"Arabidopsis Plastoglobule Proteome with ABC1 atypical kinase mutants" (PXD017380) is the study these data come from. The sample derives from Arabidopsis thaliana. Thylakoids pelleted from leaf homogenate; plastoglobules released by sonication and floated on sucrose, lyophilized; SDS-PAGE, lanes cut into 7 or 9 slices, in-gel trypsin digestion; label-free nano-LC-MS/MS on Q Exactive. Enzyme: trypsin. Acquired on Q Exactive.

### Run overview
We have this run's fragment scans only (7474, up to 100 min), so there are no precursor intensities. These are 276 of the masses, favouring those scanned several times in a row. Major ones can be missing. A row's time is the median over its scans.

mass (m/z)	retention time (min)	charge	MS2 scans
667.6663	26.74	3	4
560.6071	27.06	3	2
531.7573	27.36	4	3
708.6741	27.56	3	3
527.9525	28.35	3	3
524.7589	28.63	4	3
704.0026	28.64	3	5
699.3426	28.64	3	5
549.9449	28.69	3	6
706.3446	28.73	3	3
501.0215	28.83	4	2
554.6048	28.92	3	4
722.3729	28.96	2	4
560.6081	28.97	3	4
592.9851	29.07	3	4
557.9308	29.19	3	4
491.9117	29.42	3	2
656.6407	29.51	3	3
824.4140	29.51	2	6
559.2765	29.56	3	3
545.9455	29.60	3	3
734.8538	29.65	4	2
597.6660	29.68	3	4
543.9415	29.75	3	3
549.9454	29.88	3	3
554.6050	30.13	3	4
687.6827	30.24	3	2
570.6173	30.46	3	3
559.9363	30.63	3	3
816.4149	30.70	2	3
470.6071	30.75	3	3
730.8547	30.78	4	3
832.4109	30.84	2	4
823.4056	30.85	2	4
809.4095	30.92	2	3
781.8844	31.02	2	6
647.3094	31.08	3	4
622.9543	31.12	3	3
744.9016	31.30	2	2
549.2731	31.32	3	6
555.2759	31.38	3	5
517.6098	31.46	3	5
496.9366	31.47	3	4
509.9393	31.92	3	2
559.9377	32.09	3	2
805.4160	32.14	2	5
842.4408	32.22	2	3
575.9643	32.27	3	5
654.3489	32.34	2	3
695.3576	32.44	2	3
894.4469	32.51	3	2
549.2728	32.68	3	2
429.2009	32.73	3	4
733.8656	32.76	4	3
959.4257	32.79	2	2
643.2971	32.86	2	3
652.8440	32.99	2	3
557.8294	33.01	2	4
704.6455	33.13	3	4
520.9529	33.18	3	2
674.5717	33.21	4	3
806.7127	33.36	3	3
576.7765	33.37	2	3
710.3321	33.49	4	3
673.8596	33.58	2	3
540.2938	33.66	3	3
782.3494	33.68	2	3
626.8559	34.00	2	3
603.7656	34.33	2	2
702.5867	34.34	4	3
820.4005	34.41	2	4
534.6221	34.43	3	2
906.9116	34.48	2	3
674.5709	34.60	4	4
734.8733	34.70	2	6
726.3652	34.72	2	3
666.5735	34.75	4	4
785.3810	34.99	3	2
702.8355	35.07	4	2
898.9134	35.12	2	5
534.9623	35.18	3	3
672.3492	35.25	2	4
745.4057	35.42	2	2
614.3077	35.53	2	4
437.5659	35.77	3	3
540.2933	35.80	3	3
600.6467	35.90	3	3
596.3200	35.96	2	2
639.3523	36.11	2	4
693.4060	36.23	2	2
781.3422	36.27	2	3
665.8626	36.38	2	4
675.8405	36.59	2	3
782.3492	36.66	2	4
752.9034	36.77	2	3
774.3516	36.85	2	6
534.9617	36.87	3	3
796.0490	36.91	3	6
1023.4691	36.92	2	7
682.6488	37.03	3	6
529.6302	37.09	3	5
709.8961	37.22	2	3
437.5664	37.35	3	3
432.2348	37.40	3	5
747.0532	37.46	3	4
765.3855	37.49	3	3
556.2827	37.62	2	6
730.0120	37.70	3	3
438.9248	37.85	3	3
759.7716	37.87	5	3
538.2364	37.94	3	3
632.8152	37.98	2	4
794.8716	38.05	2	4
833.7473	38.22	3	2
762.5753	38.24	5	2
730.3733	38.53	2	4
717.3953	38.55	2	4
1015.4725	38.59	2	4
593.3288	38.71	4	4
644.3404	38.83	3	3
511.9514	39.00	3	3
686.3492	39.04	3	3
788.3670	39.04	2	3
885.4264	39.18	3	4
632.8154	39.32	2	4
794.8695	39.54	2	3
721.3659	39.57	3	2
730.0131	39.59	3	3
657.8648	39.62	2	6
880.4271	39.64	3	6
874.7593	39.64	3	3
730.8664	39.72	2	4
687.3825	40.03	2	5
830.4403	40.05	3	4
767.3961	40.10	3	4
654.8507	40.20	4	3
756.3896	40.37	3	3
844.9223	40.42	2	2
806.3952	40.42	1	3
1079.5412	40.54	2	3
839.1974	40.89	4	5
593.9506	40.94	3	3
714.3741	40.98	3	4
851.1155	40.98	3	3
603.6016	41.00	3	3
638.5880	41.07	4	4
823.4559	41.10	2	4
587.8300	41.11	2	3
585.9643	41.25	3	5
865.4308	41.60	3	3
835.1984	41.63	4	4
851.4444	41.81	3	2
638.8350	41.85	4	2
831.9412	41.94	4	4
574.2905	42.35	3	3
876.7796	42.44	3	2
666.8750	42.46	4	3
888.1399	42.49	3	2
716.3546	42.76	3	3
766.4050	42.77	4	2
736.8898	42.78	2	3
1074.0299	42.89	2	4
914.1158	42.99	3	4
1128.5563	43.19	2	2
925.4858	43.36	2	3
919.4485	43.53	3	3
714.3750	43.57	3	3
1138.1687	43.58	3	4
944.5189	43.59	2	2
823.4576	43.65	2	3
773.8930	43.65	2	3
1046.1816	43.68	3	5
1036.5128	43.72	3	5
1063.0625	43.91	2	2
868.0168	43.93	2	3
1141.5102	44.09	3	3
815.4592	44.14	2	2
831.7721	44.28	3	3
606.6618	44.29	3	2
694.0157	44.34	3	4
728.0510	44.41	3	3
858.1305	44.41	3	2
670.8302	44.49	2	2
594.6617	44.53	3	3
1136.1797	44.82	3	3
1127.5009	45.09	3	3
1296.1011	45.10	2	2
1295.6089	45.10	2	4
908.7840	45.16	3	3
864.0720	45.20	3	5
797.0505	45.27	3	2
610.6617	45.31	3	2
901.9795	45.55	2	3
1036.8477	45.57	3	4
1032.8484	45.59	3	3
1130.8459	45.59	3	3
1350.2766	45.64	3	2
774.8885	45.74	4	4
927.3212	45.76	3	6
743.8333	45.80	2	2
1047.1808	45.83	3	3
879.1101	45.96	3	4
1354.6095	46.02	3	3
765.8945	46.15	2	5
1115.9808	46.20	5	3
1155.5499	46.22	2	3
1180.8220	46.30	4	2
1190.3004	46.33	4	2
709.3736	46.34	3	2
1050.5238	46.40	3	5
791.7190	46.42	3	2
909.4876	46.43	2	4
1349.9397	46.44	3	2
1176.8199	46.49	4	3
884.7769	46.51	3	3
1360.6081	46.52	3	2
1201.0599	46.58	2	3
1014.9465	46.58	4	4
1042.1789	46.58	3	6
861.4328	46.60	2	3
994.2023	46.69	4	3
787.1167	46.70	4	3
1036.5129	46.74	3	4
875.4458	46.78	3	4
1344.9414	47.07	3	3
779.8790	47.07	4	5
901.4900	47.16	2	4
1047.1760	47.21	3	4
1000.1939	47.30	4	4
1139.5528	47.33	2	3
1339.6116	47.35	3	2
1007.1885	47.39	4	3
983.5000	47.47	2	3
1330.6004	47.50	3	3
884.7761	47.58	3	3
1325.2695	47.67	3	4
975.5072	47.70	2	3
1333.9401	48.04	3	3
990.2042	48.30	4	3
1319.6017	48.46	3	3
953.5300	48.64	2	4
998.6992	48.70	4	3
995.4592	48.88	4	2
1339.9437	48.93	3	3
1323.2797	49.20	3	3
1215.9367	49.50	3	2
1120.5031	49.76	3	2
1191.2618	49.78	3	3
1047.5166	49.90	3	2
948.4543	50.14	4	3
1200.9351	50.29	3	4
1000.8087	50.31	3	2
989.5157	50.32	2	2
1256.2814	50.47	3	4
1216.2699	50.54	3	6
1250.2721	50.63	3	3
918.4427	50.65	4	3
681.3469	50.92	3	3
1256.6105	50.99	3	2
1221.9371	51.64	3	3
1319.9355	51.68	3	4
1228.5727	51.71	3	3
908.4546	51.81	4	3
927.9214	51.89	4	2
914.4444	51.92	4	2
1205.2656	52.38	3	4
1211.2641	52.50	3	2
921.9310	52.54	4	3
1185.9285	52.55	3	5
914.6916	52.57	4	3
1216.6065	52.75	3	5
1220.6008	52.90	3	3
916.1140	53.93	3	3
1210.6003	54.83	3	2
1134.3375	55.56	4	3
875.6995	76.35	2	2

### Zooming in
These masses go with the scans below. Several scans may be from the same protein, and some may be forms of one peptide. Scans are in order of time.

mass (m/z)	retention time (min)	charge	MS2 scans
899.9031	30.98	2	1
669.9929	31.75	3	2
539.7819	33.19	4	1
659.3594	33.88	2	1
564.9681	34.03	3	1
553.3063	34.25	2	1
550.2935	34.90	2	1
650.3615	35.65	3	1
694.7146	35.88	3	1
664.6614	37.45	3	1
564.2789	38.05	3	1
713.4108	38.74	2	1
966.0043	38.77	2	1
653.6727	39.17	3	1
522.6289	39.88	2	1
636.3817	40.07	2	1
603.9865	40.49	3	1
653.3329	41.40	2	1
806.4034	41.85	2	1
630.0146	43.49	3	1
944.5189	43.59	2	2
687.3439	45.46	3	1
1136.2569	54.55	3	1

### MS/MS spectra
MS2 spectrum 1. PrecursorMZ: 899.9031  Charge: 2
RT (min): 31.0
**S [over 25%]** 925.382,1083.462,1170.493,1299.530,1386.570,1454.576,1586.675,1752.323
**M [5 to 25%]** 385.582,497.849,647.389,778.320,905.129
Peak identities: 778.320 = y6, 925.382 = y7 +F, 1083.462 = y9 +SA, 1170.493 = y10 +S, 1299.530 = y11 +E, 1386.570 = y12 +S
Proposed sequence: VLAESESSAFE[Methyl]DQC[Carbamidomethyl]GR
Match probability: 0.20
Close rivals: VLAESESSAFED[Methyl]QC[Carbamidomethyl]GR - 0.15
Protein: Beta carbonic anhydrase 2, chloroplastic (BCA2, P42737), if the peptide is right

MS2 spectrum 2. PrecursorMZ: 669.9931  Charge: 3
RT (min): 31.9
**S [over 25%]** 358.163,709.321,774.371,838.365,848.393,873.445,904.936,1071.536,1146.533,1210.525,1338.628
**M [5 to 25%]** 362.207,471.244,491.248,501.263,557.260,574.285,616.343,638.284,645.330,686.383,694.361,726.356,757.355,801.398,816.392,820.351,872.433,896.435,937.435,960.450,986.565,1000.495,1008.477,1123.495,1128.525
Peak identities: 362.207 = y3 +SQK, 491.248 = y4 +E, 638.284 = y5 +M[Oxidation], 709.321 = y6 +A, 838.365 = y7 +E, 937.435 = y8 +V, 1008.477 = y9 +A, 1123.495 = y10 +D, 1210.525 = y11 +S, 1338.628 = y12 +K, 726.356 = y13(2+) +L, 848.393 = y15(2+) +DE, 904.936 = y16(2+) +L, 557.260 = b5, 1000.495 = b9, 1071.536 = b10 +A, 574.285 = y5-CH4SO, 774.371 = y7-CH4SO, 820.351 = y7-H2O, 1146.533 = y11-CH4SO, 694.361 = y13-CH4SO(2+), 816.392 = y15-CH4SO(2+), 960.450 = y17-NH3(2+), 358.163 = internal LDE, 471.244 = internal LDEL
Proposed sequence: AQLDELKSDAVEAM[Oxidation]ESQK
Match probability: 0.99
Protein: Probable ATP synthase 24 kDa subunit, mitochondrial (At2g21870, Q9SJ12)

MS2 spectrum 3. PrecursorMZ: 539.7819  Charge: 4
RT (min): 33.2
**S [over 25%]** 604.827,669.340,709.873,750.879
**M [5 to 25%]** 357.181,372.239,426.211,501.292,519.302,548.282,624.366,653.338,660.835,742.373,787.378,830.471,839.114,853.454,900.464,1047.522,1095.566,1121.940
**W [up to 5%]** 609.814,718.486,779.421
Peak identities: 624.366 = y5, 1095.566 = y9, 548.282 = y9(2+), 604.827 = y10(2+) +I, 669.340 = y11(2+) +E, 750.879 = y12(2+) +Y, 900.464 = y15(2+) +LSV, 357.181 = b3 +VQE, 660.835 = y11-NH3(2+), 742.373 = y12-NH3(2+)
Proposed sequence: VQELSVYEINELDRHSPK
Match probability: 0.90
Protein: Allene oxide cyclase 2, chloroplastic (AOC2, Q9LS02)

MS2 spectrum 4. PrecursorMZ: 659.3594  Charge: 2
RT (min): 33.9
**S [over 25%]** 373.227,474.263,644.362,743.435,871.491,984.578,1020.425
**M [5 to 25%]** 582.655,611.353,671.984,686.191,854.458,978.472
Peak identities: 474.263 = y4, 644.362 = y6 +AV, 743.435 = y7 +V, 871.491 = y8 +Q, 984.578 = y9 +L, 854.458 = y8-NH3
Proposed sequence: FGELQVAVTPEK
Match probability: 0.90
Protein: hypothetical protein (AXX17_At5g34440, A0A178UAG3)

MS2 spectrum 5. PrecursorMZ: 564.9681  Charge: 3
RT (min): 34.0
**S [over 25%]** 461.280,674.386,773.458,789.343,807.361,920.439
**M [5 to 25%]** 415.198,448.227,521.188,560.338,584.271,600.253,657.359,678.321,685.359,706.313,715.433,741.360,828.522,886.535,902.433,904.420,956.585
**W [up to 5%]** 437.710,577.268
Peak identities: 461.280 = y4, 560.338 = y5 +V, 674.386 = y6 +N, 773.458 = y7 +V, 886.535 = y8 +L, 448.227 = b4, 577.268 = b5 +E, 706.313 = b6 +E, 807.361 = b7 +T, 920.439 = b8 +L, 657.359 = y6-NH3, 789.343 = b7-H2O, 902.433 = b8-H2O, 415.198 = internal NVNS
Proposed sequence: GKFDEETLVNVNSIK
Match probability: 0.99
Protein: FLUCTUATING-LIGHT-ACCLIMATION protein 1, chloroplastic (FLAP1, Q8RWI0)

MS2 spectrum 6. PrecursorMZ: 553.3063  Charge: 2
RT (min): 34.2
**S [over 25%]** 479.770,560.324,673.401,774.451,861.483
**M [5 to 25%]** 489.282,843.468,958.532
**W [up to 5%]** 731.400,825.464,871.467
Peak identities: 489.282 = y4, 560.324 = y5 +A, 673.401 = y6 +L, 774.451 = y7 +T, 861.483 = y8 +S, 958.532 = y9 +P, 479.770 = y9(2+), 843.468 = y8-H2O
Proposed sequence: FPSTLANLSR
Match probability: 0.99
Protein: Probable plastid-lipid-associated protein 13, chloroplastic (PAP13, Q8S9M1)

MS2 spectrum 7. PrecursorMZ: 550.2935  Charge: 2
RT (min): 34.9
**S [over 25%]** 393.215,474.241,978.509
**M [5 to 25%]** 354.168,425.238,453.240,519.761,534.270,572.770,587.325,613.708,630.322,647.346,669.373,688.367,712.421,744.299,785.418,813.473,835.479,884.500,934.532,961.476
Peak identities: nothing assigned
Proposed sequence: no reliable match

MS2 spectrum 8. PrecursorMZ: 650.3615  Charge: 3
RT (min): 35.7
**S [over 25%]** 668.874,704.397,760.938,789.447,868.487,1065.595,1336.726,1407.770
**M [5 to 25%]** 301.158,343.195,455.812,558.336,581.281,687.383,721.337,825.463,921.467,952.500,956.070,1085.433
Peak identities: 558.336 = y4, 687.383 = y5 +E, 952.500 = y7 +QH, 1065.595 = y8 +I, 1336.726 = y11 +SAL, 668.874 = y11(2+), 1407.770 = y12 +A, 704.397 = y12(2+), 760.938 = y13(2+) +I, 789.447 = y14(2+) +G, 868.487 = y16(2+) +SA, 581.281 = internal HEWK
Proposed sequence: VNSAGIASALIQHEWKPK
Match probability: 0.99
Protein: Mitochondrial outer membrane protein porin 1 (VDAC1, Q9SRH5)

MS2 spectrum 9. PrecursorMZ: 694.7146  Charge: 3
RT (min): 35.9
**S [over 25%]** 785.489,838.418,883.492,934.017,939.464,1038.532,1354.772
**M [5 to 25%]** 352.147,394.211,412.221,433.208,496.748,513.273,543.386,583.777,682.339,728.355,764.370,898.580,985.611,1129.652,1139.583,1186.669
Peak identities: 543.386 = y5, 785.489 = y7 +NQ, 898.580 = y8 +I, 985.611 = y9 +S, 1129.652 = y11 +GS, 1186.669 = y12 +G, 1354.772 = y14 +PA, 883.492 = y18(2+), 934.017 = y19(2+) +T, 728.355 = b7, 496.748 = b11-H2O(2+), 583.777 = b13-H2O(2+), 412.221 = internal PDKA
Proposed sequence: SQTPDKAPAGGSSINQLLGIK
Match probability: 0.90
Protein: Chlorophyll synthase, chloroplastic (CHLG, Q38833)
Likely also present: SYTVTGVEMFQK (2+), giving 838.418 = y7, 939.464 = y8, 1038.532 = y9, 1139.583 = y10

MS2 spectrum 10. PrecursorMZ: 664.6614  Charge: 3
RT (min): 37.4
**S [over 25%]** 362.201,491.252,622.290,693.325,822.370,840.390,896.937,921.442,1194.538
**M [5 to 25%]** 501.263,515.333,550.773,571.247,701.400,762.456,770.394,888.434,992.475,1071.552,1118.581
Against scan 2, this peptide measures about 16.00 Da lighter. Shared peaks include scan 2's b10, y3 and y4. Moved by the same mass: scan 2's y5 to 622.290, y6 to 693.325, y7 to 822.370, y8 to 921.442, y9 to 992.475.
Peak identities: 362.201 = y3 +SQK, 491.252 = y4 +E, 622.290 = y5 +M, 693.325 = y6 +A, 822.370 = y7 +E, 921.442 = y8 +V, 992.475 = y9 +A, 1194.538 = y11 +SD, 840.390 = y15(2+), 896.937 = y16(2+) +L, 1071.552 = b10, 888.434 = y16-NH3(2+)
Proposed sequence: AQLDELKSDAVEAMESQK
Match probability: 0.99
Protein: Probable ATP synthase 24 kDa subunit, mitochondrial (At2g21870, Q9SJ12)

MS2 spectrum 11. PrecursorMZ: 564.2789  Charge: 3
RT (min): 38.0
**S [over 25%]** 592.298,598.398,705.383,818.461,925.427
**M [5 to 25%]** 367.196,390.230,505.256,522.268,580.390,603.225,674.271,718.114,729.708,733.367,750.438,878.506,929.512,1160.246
Peak identities: 390.230 = y4, 505.256 = y5 +D, 592.298 = y6 +S, 705.383 = y7 +I, 818.461 = y8 +L, 603.225 = b6, 674.271 = b7 +A, 929.512 = y9-NH3
Proposed sequence: AEGESEAAQLISDATAK
Match probability: 0.90
Protein: Prohibitin-3, mitochondrial (PHB3, O04331) (or a close relative)

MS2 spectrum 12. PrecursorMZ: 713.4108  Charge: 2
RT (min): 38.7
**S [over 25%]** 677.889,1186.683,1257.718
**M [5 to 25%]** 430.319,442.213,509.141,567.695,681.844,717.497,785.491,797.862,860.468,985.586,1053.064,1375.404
Peak identities: 785.491 = y7, 1186.683 = y12, 1257.718 = y13 +A, 677.889 = y14(2+) +P
Proposed sequence: APAGGSSINQLLGIK
Match probability: 0.90
Protein: Chlorophyll synthase, chloroplastic (CHLG, Q38833)

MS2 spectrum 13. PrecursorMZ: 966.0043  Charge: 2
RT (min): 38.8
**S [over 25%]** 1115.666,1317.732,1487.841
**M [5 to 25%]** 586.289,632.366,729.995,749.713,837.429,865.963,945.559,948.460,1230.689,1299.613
Peak identities: 632.366 = y5, 945.559 = y8 +SLI, 1115.666 = y10 +GL, 1230.689 = y11 +D, 1317.732 = y12 +S, 1487.841 = y14 +GL, 865.963 = y16(2+) +NE
Proposed sequence: AENEGLSDGLSLIEEVKK
Match probability: 0.90
Protein: Thylakoid lumenal 29 kDa protein, chloroplastic (TL29, P82281)

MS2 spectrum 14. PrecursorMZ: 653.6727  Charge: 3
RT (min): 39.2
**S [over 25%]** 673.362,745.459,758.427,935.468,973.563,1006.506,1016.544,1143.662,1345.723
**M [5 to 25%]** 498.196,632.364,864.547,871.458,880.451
Peak identities: 632.364 = y5, 745.459 = y6 +I, 973.563 = y8 +S[Formyl]L, 1143.662 = y10 +GL, 1345.723 = y12 +SD, 673.362 = y12(2+), 758.427 = y14(2+) +GL, 871.458 = y16-NH3(2+), 935.468 = y17-H2O(2+)
Proposed sequence: AENEGLSDGLS[Formyl]LIEEVKK
Match probability: 0.40
Protein: Thylakoid lumenal 29 kDa protein, chloroplastic (TL29, P82281), if the peptide is right

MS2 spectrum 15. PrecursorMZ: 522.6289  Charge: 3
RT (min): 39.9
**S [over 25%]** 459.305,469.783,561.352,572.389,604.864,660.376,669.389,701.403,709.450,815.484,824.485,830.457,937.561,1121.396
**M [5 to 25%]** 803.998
Peak identities: 459.305 = y4, 572.389 = y5 +L, 709.450 = y6 +H, 824.485 = y7 +D, 937.561 = y8 +L, 561.352 = y10(2+) +AL, 604.864 = y11(2+) +S, 669.389 = y12(2+) +E, 660.376 = y12-H2O(2+)
Proposed sequence: DIESALLDHLGVKR
Match probability: 0.99
Protein: NADH dehydrogenase [ubiquinone] flavoprotein 2, mitochondrial (At4g02580, O22769)

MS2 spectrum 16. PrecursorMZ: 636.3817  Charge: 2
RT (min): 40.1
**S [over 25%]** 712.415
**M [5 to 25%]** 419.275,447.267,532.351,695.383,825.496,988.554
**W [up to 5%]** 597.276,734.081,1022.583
Peak identities: 712.415 = y7, 825.496 = y8 +I, 988.554 = y9 +Y, 447.267 = b4, 695.383 = y7-NH3
Proposed sequence: LGIYIPLGGVNR
Match probability: 0.90
Protein: Preprotein translocase subunit SCY1, chloroplastic (SCY1, Q38885)

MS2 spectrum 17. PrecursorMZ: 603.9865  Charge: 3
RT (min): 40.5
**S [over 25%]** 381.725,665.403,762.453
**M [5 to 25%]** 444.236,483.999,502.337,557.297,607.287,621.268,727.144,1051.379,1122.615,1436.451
Peak identities: 502.337 = y4, 665.403 = y5 +Y, 762.453 = y6 +P, 381.725 = y6(2+)
Proposed sequence: AEQYLADSGIPYTIIR
Match probability: 0.60
Protein: Uncharacterized protein At2g37660, chloroplastic (At2g37660, O80934), if the peptide is right

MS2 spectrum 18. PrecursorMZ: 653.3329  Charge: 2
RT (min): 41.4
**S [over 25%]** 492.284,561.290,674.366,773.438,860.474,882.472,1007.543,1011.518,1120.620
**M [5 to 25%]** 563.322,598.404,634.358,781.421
Peak identities: 492.284 = y4, 563.322 = y5 +A, 634.358 = y6 +A, 781.421 = y7 +F, 882.472 = y8 +T, 1011.518 = y9 +E
Proposed sequence: FFETFAAPFTK
Match probability: 0.99
Protein: Photosystem I reaction center subunit VI-1, chloroplastic (PSAH1, Q9SUI7) (or a close relative)

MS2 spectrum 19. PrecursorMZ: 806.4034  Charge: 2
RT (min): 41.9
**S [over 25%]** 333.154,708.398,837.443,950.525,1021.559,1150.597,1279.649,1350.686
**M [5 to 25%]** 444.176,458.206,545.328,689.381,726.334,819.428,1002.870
Peak identities: 545.328 = y5, 708.398 = y6 +Y, 837.443 = y7 +E, 950.525 = y8 +I, 1021.559 = y9 +A, 1150.597 = y10 +E, 1279.649 = y11 +E, 1350.686 = y12 +A, 333.154 = b3 +FNA, 819.428 = y7-H2O, 444.176 = internal NAEE
Proposed sequence: FNAEEAIEYGLIDK
Match probability: 0.99
Protein: ATP-dependent Clp protease proteolytic subunit-related protein 2, chloroplastic (CLPR2, Q9XJ36)

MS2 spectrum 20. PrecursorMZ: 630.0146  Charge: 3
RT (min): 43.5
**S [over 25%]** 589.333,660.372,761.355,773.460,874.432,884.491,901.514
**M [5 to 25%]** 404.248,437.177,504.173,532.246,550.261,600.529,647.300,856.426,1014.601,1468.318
Peak identities: 404.248 = y4, 589.333 = y6 +GQ, 660.372 = y7 +A, 773.460 = y8 +L, 901.514 = y9 +Q, 1014.601 = y10 +I, 761.355 = b8, 874.432 = b9 +I, 884.491 = y9-NH3, 856.426 = b9-H2O
Proposed sequence: GGPISYADIIQLAGQSAVK
Match probability: 0.90
Protein: Thylakoid lumenal 29 kDa protein, chloroplastic (TL29, P82281)

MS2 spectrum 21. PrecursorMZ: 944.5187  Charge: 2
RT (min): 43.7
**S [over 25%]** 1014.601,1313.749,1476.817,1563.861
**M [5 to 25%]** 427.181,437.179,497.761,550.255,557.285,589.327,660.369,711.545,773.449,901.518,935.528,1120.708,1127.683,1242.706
Same neutral mass as scan 20, at another charge and at about the same time. Recurring here: that scan's y6, y7, y8, y9 and y10.
Peak identities: 589.327 = y6, 660.369 = y7 +A, 773.449 = y8 +L, 901.518 = y9 +Q, 1014.601 = y10 +I, 1127.683 = y11 +I, 1242.706 = y12 +D, 1313.749 = y13 +A, 1476.817 = y14 +Y, 1563.861 = y15 +S
Proposed sequence: GGPISYADIIQLAGQSAVK
Match probability: 0.99
Protein: Thylakoid lumenal 29 kDa protein, chloroplastic (TL29, P82281)

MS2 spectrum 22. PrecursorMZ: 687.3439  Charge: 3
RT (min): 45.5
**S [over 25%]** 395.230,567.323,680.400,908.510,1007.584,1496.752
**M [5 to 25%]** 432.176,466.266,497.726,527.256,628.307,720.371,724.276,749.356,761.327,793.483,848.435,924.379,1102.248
Peak identities: 395.230 = y3 +FTK, 466.266 = y4 +A, 567.323 = y5 +T, 680.400 = y6 +I, 793.483 = y7 +L, 908.510 = y8 +D, 1007.584 = y9 +V, 761.327 = b7, 432.176 = internal SQTD
Proposed sequence: ETVSQTDYEVDLITAFTK
Match probability: 0.99
Protein: Thylakoid lumenal 29 kDa protein, chloroplastic (TL29, P82281)

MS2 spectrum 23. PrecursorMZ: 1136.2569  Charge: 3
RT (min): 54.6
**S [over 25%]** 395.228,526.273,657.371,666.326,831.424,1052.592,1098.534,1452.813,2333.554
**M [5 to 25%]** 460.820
Peak identities: 657.371 = y5, 1052.592 = y9, 1452.813 = y13, 395.228 = b4, 526.273 = b5 +M, 666.326 = b7-H2O
Proposed sequence: [Gln->pyro-Glu]-QLAVMSAFLGPDQAATEQLLATDPQVAPWVQK
Match probability: 0.60
Protein: Thylakoid lumenal 29 kDa protein, chloroplastic (TL29, P82281), if the peptide is right

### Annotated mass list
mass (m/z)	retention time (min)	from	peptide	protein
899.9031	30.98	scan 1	VLAESESSAFE[Methyl]DQC[Carbamidomethyl]GR (only a guess)	BCA2, if the peptide is right
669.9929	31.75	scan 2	AQLDELKSDAVEAM[Oxidation]ESQK	At2g21870
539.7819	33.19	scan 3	VQELSVYEINELDRHSPK	AOC2
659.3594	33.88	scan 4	FGELQVAVTPEK	hypothetical protein (A0A178UAG3)
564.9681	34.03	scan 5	GKFDEETLVNVNSIK	FLAP1
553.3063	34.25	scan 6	FPSTLANLSR	PAP13
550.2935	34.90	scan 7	unlabelled	-
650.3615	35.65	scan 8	VNSAGIASALIQHEWKPK	VDAC1
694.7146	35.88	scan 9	SQTPDKAPAGGSSINQLLGIK	CHLG
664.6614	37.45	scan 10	AQLDELKSDAVEAMESQK	At2g21870
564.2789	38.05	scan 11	AEGESEAAQLISDATAK	PHB3 (or a close relative)
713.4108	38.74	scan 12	APAGGSSINQLLGIK	CHLG
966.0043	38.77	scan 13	AENEGLSDGLSLIEEVKK	TL29
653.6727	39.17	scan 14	AENEGLSDGLS[Formyl]LIEEVKK (only a guess)	TL29, if the peptide is right
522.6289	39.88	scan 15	DIESALLDHLGVKR	At4g02580
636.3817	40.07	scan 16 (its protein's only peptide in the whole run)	LGIYIPLGGVNR	SCY1 (rests on one peptide)
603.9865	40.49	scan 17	AEQYLADSGIPYTIIR (uncertain)	At2g37660, if the peptide is right
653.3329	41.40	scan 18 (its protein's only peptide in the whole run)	FFETFAAPFTK	PSAH1 (or a close relative) (rests on one peptide)
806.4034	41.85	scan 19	FNAEEAIEYGLIDK	CLPR2
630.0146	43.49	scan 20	GGPISYADIIQLAGQSAVK	TL29
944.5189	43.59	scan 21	GGPISYADIIQLAGQSAVK	TL29
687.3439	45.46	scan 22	ETVSQTDYEVDLITAFTK	TL29
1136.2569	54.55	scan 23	[Gln->pyro-Glu]-QLAVMSAFLGPDQAATEQLLATDPQVAPWVQK (uncertain)	TL29, if the peptide is right

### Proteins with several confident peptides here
- Scans 9 and 12: 2 peptides of Chlorophyll synthase, chloroplastic (CHLG, Q38833). These scans cover residues 68-88 of its 387 residues.
- Scans 13, 20, 21 and 22: 3 peptides of Thylakoid lumenal 29 kDa protein, chloroplastic (TL29, P82281). These scans cover residues 149-166, 174-192 and 305-322 of its 349 residues. Scans 14 and 23 may belong here too.